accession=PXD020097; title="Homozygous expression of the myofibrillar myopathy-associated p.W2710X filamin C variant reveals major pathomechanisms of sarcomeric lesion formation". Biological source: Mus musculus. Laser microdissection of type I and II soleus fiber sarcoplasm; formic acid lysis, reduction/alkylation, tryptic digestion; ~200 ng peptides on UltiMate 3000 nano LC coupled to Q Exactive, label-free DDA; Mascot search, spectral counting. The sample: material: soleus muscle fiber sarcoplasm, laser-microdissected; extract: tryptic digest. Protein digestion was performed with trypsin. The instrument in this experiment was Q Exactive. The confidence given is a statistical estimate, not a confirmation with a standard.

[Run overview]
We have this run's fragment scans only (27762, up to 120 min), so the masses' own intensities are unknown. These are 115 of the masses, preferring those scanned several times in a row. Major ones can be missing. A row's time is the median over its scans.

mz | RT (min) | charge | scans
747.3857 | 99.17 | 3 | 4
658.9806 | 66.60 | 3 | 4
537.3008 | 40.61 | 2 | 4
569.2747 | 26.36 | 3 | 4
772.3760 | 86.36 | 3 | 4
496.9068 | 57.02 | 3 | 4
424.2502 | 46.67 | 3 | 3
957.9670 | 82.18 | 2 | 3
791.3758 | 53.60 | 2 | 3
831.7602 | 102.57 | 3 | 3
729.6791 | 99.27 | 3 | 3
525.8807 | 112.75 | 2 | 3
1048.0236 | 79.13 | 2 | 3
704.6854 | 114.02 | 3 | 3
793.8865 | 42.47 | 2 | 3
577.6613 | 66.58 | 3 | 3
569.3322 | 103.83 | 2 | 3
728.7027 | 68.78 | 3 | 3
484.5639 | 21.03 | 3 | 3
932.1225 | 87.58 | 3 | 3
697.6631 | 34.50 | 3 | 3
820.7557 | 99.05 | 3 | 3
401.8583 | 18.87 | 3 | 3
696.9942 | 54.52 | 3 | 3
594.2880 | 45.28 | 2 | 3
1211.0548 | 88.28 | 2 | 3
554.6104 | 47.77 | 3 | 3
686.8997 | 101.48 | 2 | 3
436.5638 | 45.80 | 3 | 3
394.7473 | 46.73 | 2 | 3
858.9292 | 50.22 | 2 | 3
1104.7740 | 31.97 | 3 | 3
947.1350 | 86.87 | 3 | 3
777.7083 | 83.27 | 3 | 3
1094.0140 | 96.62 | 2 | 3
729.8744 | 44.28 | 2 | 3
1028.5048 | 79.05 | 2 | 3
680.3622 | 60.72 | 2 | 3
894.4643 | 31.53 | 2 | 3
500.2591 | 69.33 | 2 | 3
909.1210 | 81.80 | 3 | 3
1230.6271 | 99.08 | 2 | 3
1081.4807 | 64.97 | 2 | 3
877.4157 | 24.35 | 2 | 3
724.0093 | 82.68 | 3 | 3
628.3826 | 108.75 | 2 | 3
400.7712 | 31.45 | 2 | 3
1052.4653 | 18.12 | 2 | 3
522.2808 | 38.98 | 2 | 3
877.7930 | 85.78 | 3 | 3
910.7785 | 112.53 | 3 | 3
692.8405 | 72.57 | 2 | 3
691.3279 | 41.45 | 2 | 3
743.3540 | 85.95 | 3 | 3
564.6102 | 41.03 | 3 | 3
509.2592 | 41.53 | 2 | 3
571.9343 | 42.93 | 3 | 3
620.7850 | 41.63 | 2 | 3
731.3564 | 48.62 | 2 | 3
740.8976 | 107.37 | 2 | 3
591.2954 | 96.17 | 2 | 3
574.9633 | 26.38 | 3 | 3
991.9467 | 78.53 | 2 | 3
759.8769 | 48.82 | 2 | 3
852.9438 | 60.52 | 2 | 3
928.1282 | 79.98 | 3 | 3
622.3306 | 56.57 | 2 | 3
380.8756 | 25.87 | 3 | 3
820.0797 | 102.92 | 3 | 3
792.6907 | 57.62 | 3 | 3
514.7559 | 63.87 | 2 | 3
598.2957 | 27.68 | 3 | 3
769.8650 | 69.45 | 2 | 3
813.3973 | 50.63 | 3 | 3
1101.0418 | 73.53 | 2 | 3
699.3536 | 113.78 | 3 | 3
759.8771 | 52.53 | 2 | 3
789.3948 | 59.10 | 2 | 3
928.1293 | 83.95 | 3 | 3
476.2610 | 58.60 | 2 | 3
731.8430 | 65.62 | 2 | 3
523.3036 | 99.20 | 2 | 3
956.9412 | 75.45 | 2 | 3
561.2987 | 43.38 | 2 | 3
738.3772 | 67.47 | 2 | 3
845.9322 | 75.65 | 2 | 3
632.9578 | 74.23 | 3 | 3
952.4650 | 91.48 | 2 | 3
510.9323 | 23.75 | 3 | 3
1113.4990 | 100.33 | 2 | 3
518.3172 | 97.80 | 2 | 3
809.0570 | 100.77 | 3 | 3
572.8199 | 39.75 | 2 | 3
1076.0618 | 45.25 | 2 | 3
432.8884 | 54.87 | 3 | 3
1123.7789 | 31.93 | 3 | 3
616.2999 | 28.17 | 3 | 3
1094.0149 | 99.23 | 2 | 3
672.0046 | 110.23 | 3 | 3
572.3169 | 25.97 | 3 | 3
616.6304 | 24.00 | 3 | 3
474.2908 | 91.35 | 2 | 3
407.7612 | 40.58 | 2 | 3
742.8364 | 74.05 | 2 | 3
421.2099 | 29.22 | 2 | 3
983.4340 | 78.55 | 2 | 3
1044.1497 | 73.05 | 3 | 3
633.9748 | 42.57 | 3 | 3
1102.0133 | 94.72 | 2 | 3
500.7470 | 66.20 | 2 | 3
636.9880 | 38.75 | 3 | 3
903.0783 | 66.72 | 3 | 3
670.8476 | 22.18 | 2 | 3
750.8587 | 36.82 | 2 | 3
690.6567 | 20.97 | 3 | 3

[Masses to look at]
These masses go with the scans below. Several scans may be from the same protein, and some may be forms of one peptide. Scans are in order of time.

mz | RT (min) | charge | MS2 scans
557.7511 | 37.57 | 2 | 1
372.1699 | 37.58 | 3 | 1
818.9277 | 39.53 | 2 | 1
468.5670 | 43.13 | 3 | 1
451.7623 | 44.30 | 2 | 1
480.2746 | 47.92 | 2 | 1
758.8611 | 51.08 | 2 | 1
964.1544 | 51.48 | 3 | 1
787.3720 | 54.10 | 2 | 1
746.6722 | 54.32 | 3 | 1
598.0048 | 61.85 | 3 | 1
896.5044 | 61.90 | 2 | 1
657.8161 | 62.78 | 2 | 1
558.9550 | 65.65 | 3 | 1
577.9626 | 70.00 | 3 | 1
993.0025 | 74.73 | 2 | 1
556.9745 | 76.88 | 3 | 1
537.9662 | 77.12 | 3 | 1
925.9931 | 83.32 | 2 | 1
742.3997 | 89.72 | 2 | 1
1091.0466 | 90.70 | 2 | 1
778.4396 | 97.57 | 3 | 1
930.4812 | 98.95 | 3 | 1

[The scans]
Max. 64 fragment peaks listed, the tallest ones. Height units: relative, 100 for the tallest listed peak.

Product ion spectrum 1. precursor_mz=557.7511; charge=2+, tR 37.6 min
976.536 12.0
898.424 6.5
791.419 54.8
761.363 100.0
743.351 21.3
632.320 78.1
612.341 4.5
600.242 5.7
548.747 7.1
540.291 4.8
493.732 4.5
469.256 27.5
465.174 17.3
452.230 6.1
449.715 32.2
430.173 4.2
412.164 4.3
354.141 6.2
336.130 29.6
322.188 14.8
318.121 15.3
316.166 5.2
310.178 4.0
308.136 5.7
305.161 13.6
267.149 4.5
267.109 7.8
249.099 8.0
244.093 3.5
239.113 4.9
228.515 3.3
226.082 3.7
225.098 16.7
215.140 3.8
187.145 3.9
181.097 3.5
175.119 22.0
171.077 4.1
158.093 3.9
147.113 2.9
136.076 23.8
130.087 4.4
Assignment: ESHEYFFR (firm, 99%)
Explained peaks: Y immonium at 136.076, y1-NH3 at 158.093, y1 at 175.119, internal-SH at 225.098, internal-HE-CO at 239.113, internal-HE-H2O at 249.099, internal-HE at 267.109, y2-NH3 at 305.161, y2 at 322.188, b3-H2O at 336.130, b3 at 354.141, internal-HEY-H2O at 412.164, internal-HEY at 430.173, y6++ at 449.715, y3-NH3 at 452.230, b4-H2O at 465.174, y3 at 469.256, precursor-H2O++ at 548.747, y4 at 632.320, y5-H2O at 743.351, y5 at 761.363, y6 at 898.424

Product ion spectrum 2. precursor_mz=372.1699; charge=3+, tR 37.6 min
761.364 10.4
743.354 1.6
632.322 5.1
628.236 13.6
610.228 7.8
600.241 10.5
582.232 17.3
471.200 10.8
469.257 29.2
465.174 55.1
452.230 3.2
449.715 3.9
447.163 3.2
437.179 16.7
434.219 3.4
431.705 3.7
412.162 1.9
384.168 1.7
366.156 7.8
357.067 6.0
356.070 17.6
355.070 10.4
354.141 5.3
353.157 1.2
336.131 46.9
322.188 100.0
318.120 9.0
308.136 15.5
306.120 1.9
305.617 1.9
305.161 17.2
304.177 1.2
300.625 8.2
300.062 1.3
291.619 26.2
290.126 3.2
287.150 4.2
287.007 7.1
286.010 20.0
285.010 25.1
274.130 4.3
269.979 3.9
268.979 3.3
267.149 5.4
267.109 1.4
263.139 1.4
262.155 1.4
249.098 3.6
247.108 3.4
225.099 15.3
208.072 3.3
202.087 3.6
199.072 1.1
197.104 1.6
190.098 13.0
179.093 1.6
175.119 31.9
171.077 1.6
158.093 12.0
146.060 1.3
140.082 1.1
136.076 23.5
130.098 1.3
The same neutral mass as scan 1, in a different charge state and at about the same time. The peaks in common include that scan's b3, y1, y2, y3, y4, y5 and y6++.
Assignment: ESHEYFFR (firm, 99%)
Explained peaks: Y immonium at 136.076, y1-NH3 at 158.093, y1 at 175.119, internal-SH-CO at 197.104, b2-H2O at 199.072, internal-SH at 225.099, internal-HE-H2O at 249.098, internal-HE at 267.109, y2-H2O at 304.177, y2-NH3 at 305.161, y2 at 322.188, b3-H2O at 336.131, b3 at 354.141, y6++ at 449.715, y3-NH3 at 452.230, b4-H2O at 465.174, y3 at 469.257, b5-H2O at 628.236, y4 at 632.322, y5-H2O at 743.354, y5 at 761.364

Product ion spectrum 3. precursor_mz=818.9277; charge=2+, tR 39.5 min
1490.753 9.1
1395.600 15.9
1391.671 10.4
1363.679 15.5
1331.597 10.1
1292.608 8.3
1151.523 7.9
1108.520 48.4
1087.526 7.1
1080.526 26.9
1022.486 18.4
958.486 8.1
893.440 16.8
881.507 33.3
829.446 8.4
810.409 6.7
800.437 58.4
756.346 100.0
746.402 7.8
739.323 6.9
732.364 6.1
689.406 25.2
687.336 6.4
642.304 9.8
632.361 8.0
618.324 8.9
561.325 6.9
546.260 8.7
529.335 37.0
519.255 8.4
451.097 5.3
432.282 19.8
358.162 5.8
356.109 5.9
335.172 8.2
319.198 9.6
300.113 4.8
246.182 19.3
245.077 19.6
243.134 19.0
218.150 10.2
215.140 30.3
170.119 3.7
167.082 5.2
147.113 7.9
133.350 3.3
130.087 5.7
Assignment: C[+57.0215]REPVNPPSAPSVVK (firm, 99%)
Explained peaks: y1-NH3 at 130.087, y1 at 147.113, y2 at 246.182, b2-NH3 at 300.113, y4 at 432.282, y5 at 529.335, b5 at 642.304, b13-H2O++ at 687.336, b6-NH3 at 739.323, b6 at 756.346, precursor-NH3++ at 810.409, y9 at 881.507, a10 at 1080.526, b10 at 1108.520, b12 at 1292.608, a13 at 1363.679, b13 at 1391.671, b14 at 1490.753
Probable second peptide in the scan: LEDEEEM[+15.9949]NAELTAK [z=2] - y2 at 218.150, b2 at 243.134, y3 at 319.198, b3 at 358.162, y5 at 561.325, y6 at 632.361, y7 at 746.402, y8 at 893.440, y9 at 1022.486, y10 at 1151.523, y12 at 1395.600

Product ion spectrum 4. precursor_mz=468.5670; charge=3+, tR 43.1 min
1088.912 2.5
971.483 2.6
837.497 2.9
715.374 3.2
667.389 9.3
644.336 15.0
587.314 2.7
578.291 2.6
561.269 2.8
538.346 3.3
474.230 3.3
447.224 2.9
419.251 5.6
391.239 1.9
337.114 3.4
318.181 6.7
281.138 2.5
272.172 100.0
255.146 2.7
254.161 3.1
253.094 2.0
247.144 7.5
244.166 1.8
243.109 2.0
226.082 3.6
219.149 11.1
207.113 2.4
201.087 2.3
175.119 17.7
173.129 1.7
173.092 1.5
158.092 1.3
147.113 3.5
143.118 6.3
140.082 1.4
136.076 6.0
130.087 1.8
Assignment: VFAENQAGLSDPR (firm, 99%)
Explained peaks: y1-NH3 at 158.092, internal-AE-CO at 173.092, y1 at 175.119, internal-AE at 201.087, a2 at 219.149, internal-NQ at 243.109, b2 at 247.144, y2-H2O at 254.161, y2-NH3 at 255.146, y2 at 272.172, b3 at 318.181, b4 at 447.224, y4 at 474.230, b5 at 561.269, y5 at 587.314, y6 at 644.336, y7 at 715.374

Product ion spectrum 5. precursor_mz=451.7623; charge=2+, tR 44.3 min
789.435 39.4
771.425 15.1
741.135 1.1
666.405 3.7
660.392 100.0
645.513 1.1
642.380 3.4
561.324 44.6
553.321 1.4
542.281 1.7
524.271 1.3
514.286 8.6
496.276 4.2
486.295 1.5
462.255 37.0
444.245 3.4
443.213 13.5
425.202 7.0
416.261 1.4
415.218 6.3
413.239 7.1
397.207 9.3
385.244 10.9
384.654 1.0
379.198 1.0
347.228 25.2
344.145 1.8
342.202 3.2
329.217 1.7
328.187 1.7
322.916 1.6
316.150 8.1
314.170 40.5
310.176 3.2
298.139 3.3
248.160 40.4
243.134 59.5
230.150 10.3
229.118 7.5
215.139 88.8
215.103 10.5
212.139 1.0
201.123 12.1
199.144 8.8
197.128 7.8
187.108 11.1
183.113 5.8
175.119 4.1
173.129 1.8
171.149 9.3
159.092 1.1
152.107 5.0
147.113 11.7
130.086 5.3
Assignment: LEVVDVTK (firm, 99%)
Explained peaks: y1-NH3 at 130.086, y1 at 147.113, internal-VV-CO at 171.149, internal-VT-CO at 173.129, internal-VT-H2O at 183.113, internal-VD-CO at 187.108, internal-VV at 199.144, internal-VT at 201.123, internal-VD at 215.103, a2 at 215.139, internal-EV at 229.118, y2-H2O at 230.150, b2 at 243.134, y2 at 248.160, internal-DVT-H2O at 298.139, internal-EVV-H2O at 310.176, internal-VVD at 314.170, internal-DVT at 316.150, internal-EVV at 328.187, y3-H2O at 329.217, b3 at 342.202, y3 at 347.228, internal-VVDV at 413.239, internal-VDVT at 415.218, internal-EVVD at 443.213, y4-H2O at 444.245, y4 at 462.255, y5 at 561.324, y6-H2O at 642.380, y6 at 660.392, y7-H2O at 771.425, y7 at 789.435

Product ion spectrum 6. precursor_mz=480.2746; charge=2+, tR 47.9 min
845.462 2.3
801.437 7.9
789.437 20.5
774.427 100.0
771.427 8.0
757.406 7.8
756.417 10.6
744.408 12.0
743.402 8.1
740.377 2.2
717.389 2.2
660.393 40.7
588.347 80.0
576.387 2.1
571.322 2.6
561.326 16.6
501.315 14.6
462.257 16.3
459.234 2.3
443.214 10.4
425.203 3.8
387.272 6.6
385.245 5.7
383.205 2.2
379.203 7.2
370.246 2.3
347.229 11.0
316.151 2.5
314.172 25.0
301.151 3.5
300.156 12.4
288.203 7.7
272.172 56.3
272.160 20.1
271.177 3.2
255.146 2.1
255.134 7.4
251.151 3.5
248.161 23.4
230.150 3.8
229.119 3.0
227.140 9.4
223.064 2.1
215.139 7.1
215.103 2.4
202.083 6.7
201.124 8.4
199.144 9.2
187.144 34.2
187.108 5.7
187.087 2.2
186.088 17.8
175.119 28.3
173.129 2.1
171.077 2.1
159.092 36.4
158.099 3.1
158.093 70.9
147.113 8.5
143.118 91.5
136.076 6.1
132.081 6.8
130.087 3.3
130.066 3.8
Against scan 5, this peptide measures about 57.02 Da heavier. The peaks in common include that scan's y1, y2, y3, y4, y5, y6 and y7. Moved by the same mass: that scan's b2 to 300.156.
Assignment: [+57.0215]-LEVVDVTK (good, 85%)
Explained peaks: y1-NH3 at 130.087, a1 at 143.118, y1 at 147.113, y2-H2O at 230.150, y2 at 248.161, a2 at 272.160, b2 at 300.156, internal-VVD at 314.172, internal-DVT at 316.151, y3 at 347.229, internal-EVVD at 443.214, y4 at 462.257, y5 at 561.326, y6 at 660.393, y7-H2O at 771.427, y7 at 789.437

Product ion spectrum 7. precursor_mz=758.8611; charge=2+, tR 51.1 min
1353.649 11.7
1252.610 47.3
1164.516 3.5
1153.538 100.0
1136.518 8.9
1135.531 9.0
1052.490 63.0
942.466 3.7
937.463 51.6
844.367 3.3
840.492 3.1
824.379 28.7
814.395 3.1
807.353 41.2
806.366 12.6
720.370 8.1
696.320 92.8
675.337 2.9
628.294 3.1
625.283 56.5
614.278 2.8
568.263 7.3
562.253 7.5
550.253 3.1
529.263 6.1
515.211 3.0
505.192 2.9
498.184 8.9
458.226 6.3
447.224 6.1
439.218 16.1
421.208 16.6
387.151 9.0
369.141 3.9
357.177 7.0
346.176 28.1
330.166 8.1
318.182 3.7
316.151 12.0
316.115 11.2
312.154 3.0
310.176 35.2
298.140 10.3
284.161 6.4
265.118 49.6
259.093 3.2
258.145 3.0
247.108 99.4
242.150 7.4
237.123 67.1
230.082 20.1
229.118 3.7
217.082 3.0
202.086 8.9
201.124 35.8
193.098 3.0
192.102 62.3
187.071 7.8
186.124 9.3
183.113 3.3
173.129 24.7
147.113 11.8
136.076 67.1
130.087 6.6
Assignment: YTVTDLQAGEEYK (firm, 99%)
Explained peaks: y1-NH3 at 130.087, Y immonium at 136.076, y1 at 147.113, internal-TV-CO at 173.129, internal-TV-H2O at 183.113, internal-GE at 187.071, internal-TV at 201.124, internal-TD at 217.082, internal-DL at 229.118, a2 at 237.123, internal-LQ at 242.150, b2-H2O at 247.108, internal-EE at 259.093, b2 at 265.118, internal-VTD-H2O at 298.140, y2 at 310.176, internal-TDL-H2O at 312.154, internal-GEE at 316.115, internal-VTD at 316.151, internal-TDL at 330.166, b3-H2O at 346.176, internal-DLQ at 357.177, internal-AGEE at 387.151, y3-H2O at 421.208, y3 at 439.218, b4-H2O at 447.224, internal-TDLQ at 458.226, y4-H2O at 550.253, b5-H2O at 562.253, y4 at 568.263, y5 at 625.283, b6-H2O at 675.337, y6 at 696.320, y7-H2O at 806.366, y7-NH3 at 807.353, y7 at 824.379, y8 at 937.463, y9 at 1052.490, y10-H2O at 1135.531, y10-NH3 at 1136.518, y10 at 1153.538, y11 at 1252.610, y12 at 1353.649

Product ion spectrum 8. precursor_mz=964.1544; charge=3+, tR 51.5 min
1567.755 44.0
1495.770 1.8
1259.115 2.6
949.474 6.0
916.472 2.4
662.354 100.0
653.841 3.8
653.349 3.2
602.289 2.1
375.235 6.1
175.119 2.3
Assignment: ASEASRPIMAQNPVDPPGRPEVTDVTR (tentative, 60%)
Explained peaks: y1 at 175.119, y3 at 375.235, b6 at 602.289, y12-H2O++ at 653.349, y12-NH3++ at 653.841, y12++ at 662.354, y8 at 916.472, b15 at 1567.755

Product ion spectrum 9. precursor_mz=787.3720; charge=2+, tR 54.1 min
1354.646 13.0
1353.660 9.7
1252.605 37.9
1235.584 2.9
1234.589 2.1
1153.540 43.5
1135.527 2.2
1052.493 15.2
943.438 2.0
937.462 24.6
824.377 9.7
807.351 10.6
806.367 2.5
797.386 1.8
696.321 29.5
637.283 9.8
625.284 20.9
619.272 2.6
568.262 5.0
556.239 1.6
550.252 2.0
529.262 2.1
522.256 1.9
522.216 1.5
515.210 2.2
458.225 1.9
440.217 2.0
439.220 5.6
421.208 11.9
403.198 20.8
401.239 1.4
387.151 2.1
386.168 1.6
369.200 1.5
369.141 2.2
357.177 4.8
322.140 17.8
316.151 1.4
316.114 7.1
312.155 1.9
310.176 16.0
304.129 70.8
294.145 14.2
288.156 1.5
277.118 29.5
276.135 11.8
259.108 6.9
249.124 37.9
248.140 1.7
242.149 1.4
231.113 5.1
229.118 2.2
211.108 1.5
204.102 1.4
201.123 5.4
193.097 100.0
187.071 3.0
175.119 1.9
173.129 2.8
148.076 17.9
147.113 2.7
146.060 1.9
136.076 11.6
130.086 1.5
Against scan 7, this peptide measures about 57.02 Da heavier. The peaks in common include scan 7's y5, y6, y7, y8, y9, y10, y11 and y12. Moved by the same mass: scan 7's b2 to 322.140.
Assignment: [+57.0215]-YTVTDLQAGEEYK (fair, 80%)
Explained peaks: y1-NH3 at 130.086, Y immonium at 136.076, y1 at 147.113, internal-TV-CO at 173.129, internal-GE at 187.071, a1 at 193.097, internal-TV at 201.123, internal-DL at 229.118, internal-LQ at 242.149, a2 at 294.145, b2-H2O at 304.129, y2 at 310.176, internal-GEE at 316.114, internal-VTD at 316.151, b2 at 322.140, internal-DLQ at 357.177, internal-QAGE at 386.168, internal-AGEE at 387.151, b3-H2O at 403.198, b3 at 421.208, y3 at 439.220, internal-TDLQ at 458.225, b4 at 522.256, y4-H2O at 550.252, y4 at 568.262, b5-H2O at 619.272, y5 at 625.284, b5 at 637.283, y6 at 696.321, y7-H2O at 806.367, y7-NH3 at 807.351, y7 at 824.377, y8 at 937.462, y9 at 1052.493, b10 at 1135.527, y10 at 1153.540, y11-H2O at 1234.589, y11-NH3 at 1235.584, y11 at 1252.605, y12 at 1353.660

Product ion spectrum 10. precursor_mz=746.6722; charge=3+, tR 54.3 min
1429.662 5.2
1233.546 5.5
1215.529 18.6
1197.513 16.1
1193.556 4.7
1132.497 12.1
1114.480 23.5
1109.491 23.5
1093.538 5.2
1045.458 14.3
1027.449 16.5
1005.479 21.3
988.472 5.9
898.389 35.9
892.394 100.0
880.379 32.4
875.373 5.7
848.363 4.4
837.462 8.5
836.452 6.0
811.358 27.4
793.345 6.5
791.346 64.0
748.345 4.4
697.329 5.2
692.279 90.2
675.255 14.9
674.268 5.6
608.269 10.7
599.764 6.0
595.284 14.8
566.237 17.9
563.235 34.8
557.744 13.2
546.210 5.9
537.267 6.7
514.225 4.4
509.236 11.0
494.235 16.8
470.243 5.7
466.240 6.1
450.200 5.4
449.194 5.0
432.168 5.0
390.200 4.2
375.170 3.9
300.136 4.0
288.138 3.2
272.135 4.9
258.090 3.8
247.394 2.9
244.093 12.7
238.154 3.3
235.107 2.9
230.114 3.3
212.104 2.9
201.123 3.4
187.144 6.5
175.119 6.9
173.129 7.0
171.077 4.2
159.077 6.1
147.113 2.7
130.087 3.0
Assignment: [+57.0215]-ADIHTTDSFSTLTVENC[+57.0215]NR (fair, 70%)
Explained peaks: internal-TV-CO at 173.129, y1 at 175.119, internal-TV at 201.123, internal-SF at 235.107, b2 at 244.093, y2-NH3 at 272.135, y3-NH3 at 432.168, y3 at 449.194, a4 at 466.240, b4 at 494.235, b9-H2O++ at 514.225, y4-NH3 at 546.210, b10-H2O++ at 557.744, y4 at 563.235, b5 at 595.284, b11-H2O++ at 608.269, y5-H2O at 674.268, y5-NH3 at 675.255, y5 at 692.279, y6 at 791.346, b7-H2O at 793.345, b7 at 811.358, y7-NH3 at 875.373, b8-H2O at 880.379, y7 at 892.394, b8 at 898.389, y8 at 1005.479, b9-H2O at 1027.449, b9 at 1045.458, b10-H2O at 1114.480, b10 at 1132.497, y10 at 1193.556, b11-H2O at 1215.529, b11 at 1233.546, b13-H2O at 1429.662

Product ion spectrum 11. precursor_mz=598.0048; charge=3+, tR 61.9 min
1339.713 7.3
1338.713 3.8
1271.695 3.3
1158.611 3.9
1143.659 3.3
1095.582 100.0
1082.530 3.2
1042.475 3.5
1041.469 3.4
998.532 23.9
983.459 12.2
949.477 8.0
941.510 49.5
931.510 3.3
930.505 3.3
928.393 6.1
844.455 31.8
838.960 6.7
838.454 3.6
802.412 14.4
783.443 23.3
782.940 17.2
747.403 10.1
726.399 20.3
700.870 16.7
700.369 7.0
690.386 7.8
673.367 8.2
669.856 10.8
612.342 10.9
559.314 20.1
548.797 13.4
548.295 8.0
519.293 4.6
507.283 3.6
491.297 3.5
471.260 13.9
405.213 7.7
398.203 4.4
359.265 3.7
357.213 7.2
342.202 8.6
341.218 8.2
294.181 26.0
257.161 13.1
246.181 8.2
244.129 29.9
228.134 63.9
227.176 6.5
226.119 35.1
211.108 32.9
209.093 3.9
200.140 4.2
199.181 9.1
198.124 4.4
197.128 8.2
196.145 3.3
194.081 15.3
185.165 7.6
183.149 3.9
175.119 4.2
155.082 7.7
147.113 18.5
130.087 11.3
Assignment: VQILDKPGPPGGPIEFK (firm, 99%)
Explained peaks: y1-NH3 at 130.087, y1 at 147.113, internal-PG at 155.082, internal-IL-CO at 199.181, a2 at 200.140, b2-NH3 at 211.108, internal-IL at 227.176, b2 at 228.134, internal-DK at 244.129, y2 at 294.181, b3 at 341.218, internal-ILD at 342.202, internal-LDK at 357.213, internal-DKPG at 398.203, y3-H2O at 405.213, y9++ at 471.260, internal-PPGGPI at 519.293, y11++ at 548.295, y12++ at 612.342, y13++ at 669.856, y6 at 690.386, y14++ at 726.399, y7 at 747.403, y15++ at 782.940, y15++ M+1 at 783.443, y16-NH3++ at 838.454, y16-NH3++ M+1 at 838.960, y8 at 844.455, y9 at 941.510, y10 at 998.532, y11 at 1095.582, y13 at 1338.713

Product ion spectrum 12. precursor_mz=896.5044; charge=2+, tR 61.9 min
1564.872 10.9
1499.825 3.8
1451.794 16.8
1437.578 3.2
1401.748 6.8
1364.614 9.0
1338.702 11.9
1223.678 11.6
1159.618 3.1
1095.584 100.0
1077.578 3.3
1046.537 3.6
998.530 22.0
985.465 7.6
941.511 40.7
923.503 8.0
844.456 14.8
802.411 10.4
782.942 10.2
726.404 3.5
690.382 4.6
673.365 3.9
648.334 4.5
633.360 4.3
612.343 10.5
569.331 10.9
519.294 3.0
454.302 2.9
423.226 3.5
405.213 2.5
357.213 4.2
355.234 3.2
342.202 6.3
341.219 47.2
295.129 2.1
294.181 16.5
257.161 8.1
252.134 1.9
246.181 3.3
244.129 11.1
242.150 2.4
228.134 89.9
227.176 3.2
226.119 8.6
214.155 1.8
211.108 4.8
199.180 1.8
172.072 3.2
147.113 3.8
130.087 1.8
The same neutral mass as scan 11, in a different charge state and at about the same time. Recurring here: that scan's y8, y9, y10, y11, y12++, y13, y14++ and y15++.
Assignment: VQILDKPGPPGGPIEFK (firm, 99%)
Explained peaks: y1-NH3 at 130.087, y1 at 147.113, internal-IL-CO at 199.180, b2-NH3 at 211.108, internal-QI-CO at 214.155, internal-IL at 227.176, b2 at 228.134, internal-QI at 242.150, internal-DK at 244.129, internal-PGP at 252.134, y2 at 294.181, b3 at 341.219, internal-ILD at 342.202, internal-QIL at 355.234, internal-LDK at 357.213, y3-H2O at 405.213, y3 at 423.226, b4 at 454.302, internal-PPGGPI at 519.294, b5 at 569.331, y12++ at 612.343, y5 at 633.360, y6 at 690.382, y14++ at 726.404, y15++ at 782.942, y8 at 844.456, y9-H2O at 923.503, y9 at 941.511, y10 at 998.530, y11-H2O at 1077.578, y11 at 1095.584, y12 at 1223.678, y13 at 1338.702, y14 at 1451.794, y15 at 1564.872

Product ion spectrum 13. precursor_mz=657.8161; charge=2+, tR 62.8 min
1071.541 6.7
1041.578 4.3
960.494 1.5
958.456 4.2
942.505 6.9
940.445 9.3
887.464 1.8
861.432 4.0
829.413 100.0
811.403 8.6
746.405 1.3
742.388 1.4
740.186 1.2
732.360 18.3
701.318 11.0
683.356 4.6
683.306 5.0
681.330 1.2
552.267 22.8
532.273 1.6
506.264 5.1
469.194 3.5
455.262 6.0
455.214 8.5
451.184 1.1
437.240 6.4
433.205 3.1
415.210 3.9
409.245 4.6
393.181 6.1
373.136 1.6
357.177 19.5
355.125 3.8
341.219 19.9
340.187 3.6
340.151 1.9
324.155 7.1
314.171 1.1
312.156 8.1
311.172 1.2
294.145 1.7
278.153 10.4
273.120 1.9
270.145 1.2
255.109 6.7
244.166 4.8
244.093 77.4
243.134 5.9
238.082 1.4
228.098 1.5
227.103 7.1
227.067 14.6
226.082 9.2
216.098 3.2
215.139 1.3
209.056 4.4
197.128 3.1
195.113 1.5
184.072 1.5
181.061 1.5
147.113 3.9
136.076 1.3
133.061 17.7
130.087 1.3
Assignment: DQLEPPEIDMK (firm, 99%)
Explained peaks: y1-NH3 at 130.087, y1 at 147.113, internal-PP at 195.113, internal-LE-CO at 215.139, a2 at 216.098, b2-H2O at 226.082, b2-NH3 at 227.067, internal-EP at 227.103, internal-LE at 243.134, b2 at 244.093, y2 at 278.153, internal-EPP at 324.155, b3-NH3 at 340.151, internal-LEP at 340.187, b3 at 357.177, y3 at 393.181, y7++ at 415.210, internal-LEPP at 437.240, internal-PEID at 455.214, b4-NH3 at 469.194, y4 at 506.264, internal-PPEID at 552.267, internal-PPEIDM at 683.306, y6 at 732.360, y7-H2O at 811.403, y7 at 829.413, y8-H2O at 940.445, y8 at 958.456, y9 at 1071.541

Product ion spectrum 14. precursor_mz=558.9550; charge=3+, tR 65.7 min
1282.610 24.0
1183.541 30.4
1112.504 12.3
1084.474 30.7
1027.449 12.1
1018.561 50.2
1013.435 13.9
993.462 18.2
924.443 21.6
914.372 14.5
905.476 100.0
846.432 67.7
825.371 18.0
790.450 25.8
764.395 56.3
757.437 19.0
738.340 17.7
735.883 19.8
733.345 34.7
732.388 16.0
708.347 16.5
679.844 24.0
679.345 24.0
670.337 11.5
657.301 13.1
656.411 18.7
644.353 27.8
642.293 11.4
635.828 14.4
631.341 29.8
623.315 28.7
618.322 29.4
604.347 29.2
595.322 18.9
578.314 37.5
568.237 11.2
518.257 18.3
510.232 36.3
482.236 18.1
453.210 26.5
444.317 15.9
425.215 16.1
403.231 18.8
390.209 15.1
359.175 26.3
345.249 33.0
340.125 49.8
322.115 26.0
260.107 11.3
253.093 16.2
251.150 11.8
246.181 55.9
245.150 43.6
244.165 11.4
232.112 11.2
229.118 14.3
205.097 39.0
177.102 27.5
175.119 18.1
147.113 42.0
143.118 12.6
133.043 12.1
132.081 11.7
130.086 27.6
Assignment: FGISDHIDSVC[+57.0215]VVVK (firm, 99%)
Explained peaks: y1-NH3 at 130.086, C(cam) immonium at 133.043, y1 at 147.113, a2 at 177.102, b2 at 205.097, y2 at 246.181, internal-SDH-H2O at 322.115, internal-SDH at 340.125, y3 at 345.249, internal-VC[+57.0215]V at 359.175, y4 at 444.317, internal-ISDH at 453.210, y10++ at 578.314, y5 at 604.347, y11++ at 635.828, b6 at 657.301, y12-H2O++ at 670.337, y12++ at 679.345, y12++ M+1 at 679.844, y13++ at 735.883, y14++ at 764.395, y7 at 790.450, y8 at 905.476, y9 at 1018.561

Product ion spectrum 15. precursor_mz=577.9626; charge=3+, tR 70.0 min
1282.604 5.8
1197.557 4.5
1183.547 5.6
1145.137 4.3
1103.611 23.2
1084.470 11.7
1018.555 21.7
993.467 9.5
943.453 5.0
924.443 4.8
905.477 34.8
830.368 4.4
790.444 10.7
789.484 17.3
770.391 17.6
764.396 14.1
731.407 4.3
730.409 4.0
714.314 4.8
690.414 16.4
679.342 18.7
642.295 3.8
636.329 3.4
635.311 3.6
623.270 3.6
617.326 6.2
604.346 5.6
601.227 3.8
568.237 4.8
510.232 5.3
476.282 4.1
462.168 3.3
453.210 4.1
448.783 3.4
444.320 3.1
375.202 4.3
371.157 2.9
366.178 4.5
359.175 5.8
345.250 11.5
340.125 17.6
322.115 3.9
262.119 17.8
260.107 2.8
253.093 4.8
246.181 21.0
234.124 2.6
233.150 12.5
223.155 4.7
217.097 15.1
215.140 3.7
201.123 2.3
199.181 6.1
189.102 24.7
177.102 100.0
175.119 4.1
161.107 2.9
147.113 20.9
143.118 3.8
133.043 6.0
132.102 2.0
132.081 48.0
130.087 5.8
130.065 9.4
Compared with scan 14, the neutral mass is about 57.02 Da heavier. Recurring here: that scan's y3, y4, y5, y7, y8, y9, y12++ and y14++. Moved by the same mass: scan 14's b2 to 262.119, b6 to 714.314.
Assignment: [+57.0215]-FGISDHIDSVC[+57.0215]VVVK (good, 90%)
Explained peaks: y1-NH3 at 130.087, C(cam) immonium at 133.043, y1 at 147.113, a1 at 177.102, internal-IS at 201.123, a2 at 234.124, y2 at 246.181, internal-DH at 253.093, internal-VC[+57.0215] at 260.107, b2 at 262.119, internal-SDH-H2O at 322.115, internal-SDH at 340.125, y3 at 345.250, internal-VC[+57.0215]V at 359.175, internal-DHI at 366.178, b3 at 375.202, y4 at 444.320, internal-ISDH at 453.210, internal-DSVC[+57.0215] at 462.168, y5 at 604.346, y12++ at 679.342, b6 at 714.314, y14++ at 764.396, y7 at 790.444, y8 at 905.477, y9 at 1018.555

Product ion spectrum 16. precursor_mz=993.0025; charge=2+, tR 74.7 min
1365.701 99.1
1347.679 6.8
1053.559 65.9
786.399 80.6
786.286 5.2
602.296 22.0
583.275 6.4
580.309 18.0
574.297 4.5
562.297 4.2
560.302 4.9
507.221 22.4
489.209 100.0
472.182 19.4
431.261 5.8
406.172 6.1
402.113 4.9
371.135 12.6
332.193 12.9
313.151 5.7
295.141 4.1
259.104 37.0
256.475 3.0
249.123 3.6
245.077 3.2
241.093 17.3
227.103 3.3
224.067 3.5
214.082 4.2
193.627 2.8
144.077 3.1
Assignment: [+57.0215]-NSFTIPSQPGIPEEVGAGK (fair, 75%)
Explained peaks: a1 at 144.077, internal-PE at 227.103, b2-H2O at 241.093, internal-FT at 249.123, b2 at 259.104, internal-PSQ-H2O at 295.141, internal-PSQ at 313.151, y4 at 332.193, b3 at 406.172, y5 at 431.261, b4-H2O at 489.209, b4 at 507.221, y6 at 560.302, internal-PSQPGI at 580.309, internal-PEEVGA at 583.275, b5-H2O at 602.296, y8 at 786.399, y11 at 1053.559, y14-H2O at 1347.679, y14 at 1365.701

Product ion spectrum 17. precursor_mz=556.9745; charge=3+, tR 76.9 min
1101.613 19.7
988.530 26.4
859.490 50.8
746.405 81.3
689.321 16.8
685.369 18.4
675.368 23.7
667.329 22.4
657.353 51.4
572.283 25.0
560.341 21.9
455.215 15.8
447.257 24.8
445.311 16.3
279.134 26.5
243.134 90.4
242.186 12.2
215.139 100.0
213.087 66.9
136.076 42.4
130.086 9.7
Assignment: LEIPDLELADDLK[+57.0215]K (fair, 65%); else LEIPDLELADD[+57.0215]LKK (speculative, 5%)
Localization is not certain.
Explained peaks under the best match: y1-NH3 at 130.086, internal-PD at 213.087, a2 at 215.139, b2 at 243.134, y3 at 445.311, internal-EIPD at 455.215, y4 at 560.341, y11++ at 657.353, y5 at 675.368, y6 at 746.405, y7 at 859.490, y8 at 988.530, y9 at 1101.613

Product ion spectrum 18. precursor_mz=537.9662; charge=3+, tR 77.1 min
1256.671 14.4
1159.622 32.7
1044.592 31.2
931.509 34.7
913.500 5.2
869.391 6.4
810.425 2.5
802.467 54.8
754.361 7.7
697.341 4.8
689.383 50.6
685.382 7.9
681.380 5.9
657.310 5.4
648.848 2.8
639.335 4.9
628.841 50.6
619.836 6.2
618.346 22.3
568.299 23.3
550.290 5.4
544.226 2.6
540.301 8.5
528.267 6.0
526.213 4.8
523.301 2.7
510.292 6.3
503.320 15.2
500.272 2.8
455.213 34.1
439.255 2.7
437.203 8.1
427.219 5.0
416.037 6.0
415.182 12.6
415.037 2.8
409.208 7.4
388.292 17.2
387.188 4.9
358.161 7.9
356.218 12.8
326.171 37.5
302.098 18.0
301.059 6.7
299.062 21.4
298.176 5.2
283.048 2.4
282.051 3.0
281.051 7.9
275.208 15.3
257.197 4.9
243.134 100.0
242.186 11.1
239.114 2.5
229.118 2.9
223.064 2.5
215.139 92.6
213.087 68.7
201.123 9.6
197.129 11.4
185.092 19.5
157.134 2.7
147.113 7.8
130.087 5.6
Assignment: LEIPDLELADDLKK (firm, 99%)
Explained peaks: y1-NH3 at 130.087, y1 at 147.113, internal-PD-CO at 185.092, internal-DL-CO at 201.123, internal-PD at 213.087, a2 at 215.139, internal-DL at 229.118, internal-LK at 242.186, b2 at 243.134, y2-H2O at 257.197, y2 at 275.208, internal-ADD at 302.098, internal-IPD at 326.171, b3 at 356.218, internal-DLE at 358.161, y3 at 388.292, internal-LADD at 415.182, internal-IPDL at 439.255, internal-EIPD at 455.213, y13+++ at 500.272, y4 at 503.320, a5 at 540.301, b5-H2O at 550.290, b5 at 568.299, y5 at 618.346, y11-H2O++ at 619.836, y11++ at 628.841, internal-PDLELA at 639.335, b6 at 681.380, y12++ at 685.382, y6 at 689.383, y7 at 802.467, b7 at 810.425, y8-H2O at 913.500, y8 at 931.509, y9 at 1044.592, y10 at 1159.622, y11 at 1256.671

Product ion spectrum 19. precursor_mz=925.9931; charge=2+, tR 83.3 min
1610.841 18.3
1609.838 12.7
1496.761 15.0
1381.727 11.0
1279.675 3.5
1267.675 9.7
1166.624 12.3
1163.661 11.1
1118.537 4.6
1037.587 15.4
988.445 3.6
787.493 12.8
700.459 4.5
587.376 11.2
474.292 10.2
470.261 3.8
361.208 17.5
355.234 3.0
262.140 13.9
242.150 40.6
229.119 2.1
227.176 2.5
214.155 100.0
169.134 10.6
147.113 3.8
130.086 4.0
Assignment: [+57.0215]-AIIDNTESYSLLIVDK (tentative, 55%)
Explained peaks: y1-NH3 at 130.086, y1 at 147.113, a2 at 214.155, internal-II at 227.176, internal-ID at 229.119, b2 at 242.150, y2 at 262.140, b3 at 355.234, y3 at 361.208, b4 at 470.261, y4 at 474.292, y5 at 587.376, y6 at 700.459, y7 at 787.493, y9 at 1037.587, y10 at 1166.624, y11 at 1267.675, y12 at 1381.727, y13 at 1496.761, y14 at 1609.838, y14 M+1 at 1610.841

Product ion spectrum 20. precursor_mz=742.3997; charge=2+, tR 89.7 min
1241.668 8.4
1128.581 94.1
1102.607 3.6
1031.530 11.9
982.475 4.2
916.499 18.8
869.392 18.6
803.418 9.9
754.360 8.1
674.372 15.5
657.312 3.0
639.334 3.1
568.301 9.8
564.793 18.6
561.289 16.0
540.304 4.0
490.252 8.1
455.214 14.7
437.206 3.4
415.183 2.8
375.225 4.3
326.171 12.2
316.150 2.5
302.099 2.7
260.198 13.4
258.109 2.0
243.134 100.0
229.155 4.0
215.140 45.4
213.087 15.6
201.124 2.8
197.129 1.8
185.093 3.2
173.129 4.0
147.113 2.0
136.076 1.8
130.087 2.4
Against scan 18, this peptide measures about 128.09 Da lighter. Recurring here: scan 18's b2, b5 and y1. Shifted by that mass: that scan's y3 to 260.198 (y2 here), y4 to 375.225 (y3 here), y5 to 490.252 (y4 here), y6 to 561.289 (y5 here), y7 to 674.372 (y6 here).
Assignment: LEIPDLELADDLK (firm, 99%)
Explained peaks: y1-NH3 at 130.087, y1 at 147.113, internal-PD-CO at 185.093, internal-PD at 213.087, a2 at 215.140, b2 at 243.134, y2 at 260.198, internal-ADD at 302.099, internal-IPD at 326.171, y3 at 375.225, internal-LADD at 415.183, internal-EIPD at 455.214, y4 at 490.252, a5 at 540.304, y5 at 561.289, y10++ at 564.793, b5 at 568.301, internal-PDLELA at 639.334, y6 at 674.372, y7 at 803.418, y8 at 916.499, y9 at 1031.530, y10 at 1128.581, y11 at 1241.668

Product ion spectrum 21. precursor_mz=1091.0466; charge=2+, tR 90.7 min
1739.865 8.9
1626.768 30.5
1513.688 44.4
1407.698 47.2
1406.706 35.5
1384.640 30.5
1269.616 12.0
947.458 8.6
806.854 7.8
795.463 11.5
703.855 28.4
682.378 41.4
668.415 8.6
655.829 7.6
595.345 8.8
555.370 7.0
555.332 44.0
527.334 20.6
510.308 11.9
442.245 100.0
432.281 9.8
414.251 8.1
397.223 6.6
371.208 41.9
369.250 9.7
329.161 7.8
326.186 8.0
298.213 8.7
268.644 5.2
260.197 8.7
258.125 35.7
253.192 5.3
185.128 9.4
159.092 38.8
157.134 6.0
Assignment: LAWALIEDNC[+57.0215]EALSYTAIK (firm, 99%)
Explained peaks: a2 at 157.134, W immonium at 159.092, b2 at 185.128, internal-AW at 258.125, y2 at 260.197, internal-ALI at 298.213, internal-AWA at 329.161, b3 at 371.208, a4 at 414.251, y4 at 432.281, b4 at 442.245, a5 at 527.334, b5 at 555.332, y5 at 595.345, b6 at 668.415, y6 at 682.378, y7 at 795.463, y11 at 1269.616, y12 at 1384.640, y13 at 1513.688, y14 at 1626.768, y15 at 1739.865

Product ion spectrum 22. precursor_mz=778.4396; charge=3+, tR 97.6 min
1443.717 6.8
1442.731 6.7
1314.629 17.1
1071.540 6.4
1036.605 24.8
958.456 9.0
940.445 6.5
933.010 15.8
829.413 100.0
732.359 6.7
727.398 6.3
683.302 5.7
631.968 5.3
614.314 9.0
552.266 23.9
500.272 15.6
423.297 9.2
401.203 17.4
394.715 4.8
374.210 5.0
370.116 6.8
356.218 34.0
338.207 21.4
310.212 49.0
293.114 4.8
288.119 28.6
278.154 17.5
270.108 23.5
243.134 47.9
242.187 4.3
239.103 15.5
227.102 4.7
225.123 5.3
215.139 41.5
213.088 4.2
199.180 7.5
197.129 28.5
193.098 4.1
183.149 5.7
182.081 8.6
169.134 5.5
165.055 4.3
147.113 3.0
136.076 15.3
Relative to scan 13, this peptide measures about 1018.68 Da heavier. Shared peaks include scan 13's y1, y2, y6, y7, y8 and y9.
Assignment: ELLLPVLIKDQLEPPEIDMK (firm, 99%)
Explained peaks: y1 at 147.113, internal-PV-CO at 169.134, internal-PV at 197.129, a2 at 215.139, b2-H2O at 225.123, internal-EP at 227.102, internal-IK at 242.187, b2 at 243.134, y2 at 278.154, internal-LPV at 310.212, b3-H2O at 338.207, b3 at 356.218, internal-LLPV at 423.297, internal-PPEID at 552.266, y6 at 732.359, y7 at 829.413, y16++ at 933.010, y8-H2O at 940.445, y8 at 958.456, y9 at 1071.540, y11 at 1314.629, y12 at 1442.731

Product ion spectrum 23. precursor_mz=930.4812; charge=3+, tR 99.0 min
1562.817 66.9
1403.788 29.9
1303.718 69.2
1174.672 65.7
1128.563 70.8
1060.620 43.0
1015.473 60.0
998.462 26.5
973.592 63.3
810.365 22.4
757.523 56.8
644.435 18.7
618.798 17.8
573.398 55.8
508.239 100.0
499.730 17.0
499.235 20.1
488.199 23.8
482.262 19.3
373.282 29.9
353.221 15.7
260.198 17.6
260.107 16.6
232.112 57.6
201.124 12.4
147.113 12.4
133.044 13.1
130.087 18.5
Assignment: DDKELQTNALVC[+57.0215]VENSTDLASILIK (firm, 99%)
Explained peaks: y1-NH3 at 130.087, C(cam) immonium at 133.044, y1 at 147.113, internal-SI at 201.124, internal-VC[+57.0215]-CO at 232.112, internal-VC[+57.0215] at 260.107, y2 at 260.198, y3 at 373.282, b4 at 488.199, b9-H2O++ at 499.235, b9-NH3++ at 499.730, b9++ at 508.239, y5 at 573.398, y6 at 644.435, y7 at 757.523, y9 at 973.592, b9 at 1015.473, y10 at 1060.620, b10 at 1128.563, y11 at 1174.672, y12 at 1303.718, y14 at 1562.817

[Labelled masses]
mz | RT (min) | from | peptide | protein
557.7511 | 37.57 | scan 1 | ESHEYFFR | Ttn
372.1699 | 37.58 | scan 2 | ESHEYFFR | Ttn
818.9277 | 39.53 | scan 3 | C[+57.0215]REPVNPPSAPSVVK | Ttn
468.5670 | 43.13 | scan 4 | VFAENQAGLSDPR | Ttn
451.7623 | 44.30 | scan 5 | LEVVDVTK | Ttn
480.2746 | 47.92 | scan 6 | [+57.0215]-LEVVDVTK | Ttn
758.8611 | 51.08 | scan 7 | YTVTDLQAGEEYK | Ttn
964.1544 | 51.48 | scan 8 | ASEASRPIMAQNPVDPPGRPEVTDVTR (uncertain) | Ttn, if the peptide is right
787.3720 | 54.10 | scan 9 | [+57.0215]-YTVTDLQAGEEYK (uncertain) | Ttn, if the peptide is right
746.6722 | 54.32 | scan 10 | [+57.0215]-ADIHTTDSFSTLTVENC[+57.0215]NR (uncertain) | Ttn, if the peptide is right
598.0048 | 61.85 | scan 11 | VQILDKPGPPGGPIEFK | Ttn
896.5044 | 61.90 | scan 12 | VQILDKPGPPGGPIEFK | Ttn
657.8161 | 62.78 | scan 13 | DQLEPPEIDMK | Ttn
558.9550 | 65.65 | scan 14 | FGISDHIDSVC[+57.0215]VVVK | Ttn
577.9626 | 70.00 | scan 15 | [+57.0215]-FGISDHIDSVC[+57.0215]VVVK | Ttn
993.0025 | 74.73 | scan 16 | [+57.0215]-NSFTIPSQPGIPEEVGAGK (uncertain) | Ttn, if the peptide is right
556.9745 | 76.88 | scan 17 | LEIPDLELADDLK[+57.0215]K (uncertain) | Ttn, if the peptide is right
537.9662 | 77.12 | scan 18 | LEIPDLELADDLKK | Ttn
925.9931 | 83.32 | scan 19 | [+57.0215]-AIIDNTESYSLLIVDK (uncertain) | Ttn, if the peptide is right
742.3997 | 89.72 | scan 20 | LEIPDLELADDLK | Ttn
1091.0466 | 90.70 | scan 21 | LAWALIEDNC[+57.0215]EALSYTAIK | Ttn
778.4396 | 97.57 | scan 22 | ELLLPVLIKDQLEPPEIDMK | Ttn
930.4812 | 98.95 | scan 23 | DDKELQTNALVC[+57.0215]VENSTDLASILIK | Ttn

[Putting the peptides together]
- Scans 1, 2, 3, 4, 5, 6, 7, 11, 12, 13, 14, 15, 18, 20, 21, 22 and 23: 13 peptides of Titin (Ttn, A2ASS6). These scans cover residues 28228-28268, 28439-28453, 28698-28722, 28749-28765, 29886-29904, 30036-30050, 30102-30114, 31230-31243 and 31430-31437 of its 35213 residues. Scans 8, 9, 10, 16, 17 and 19 may belong here too.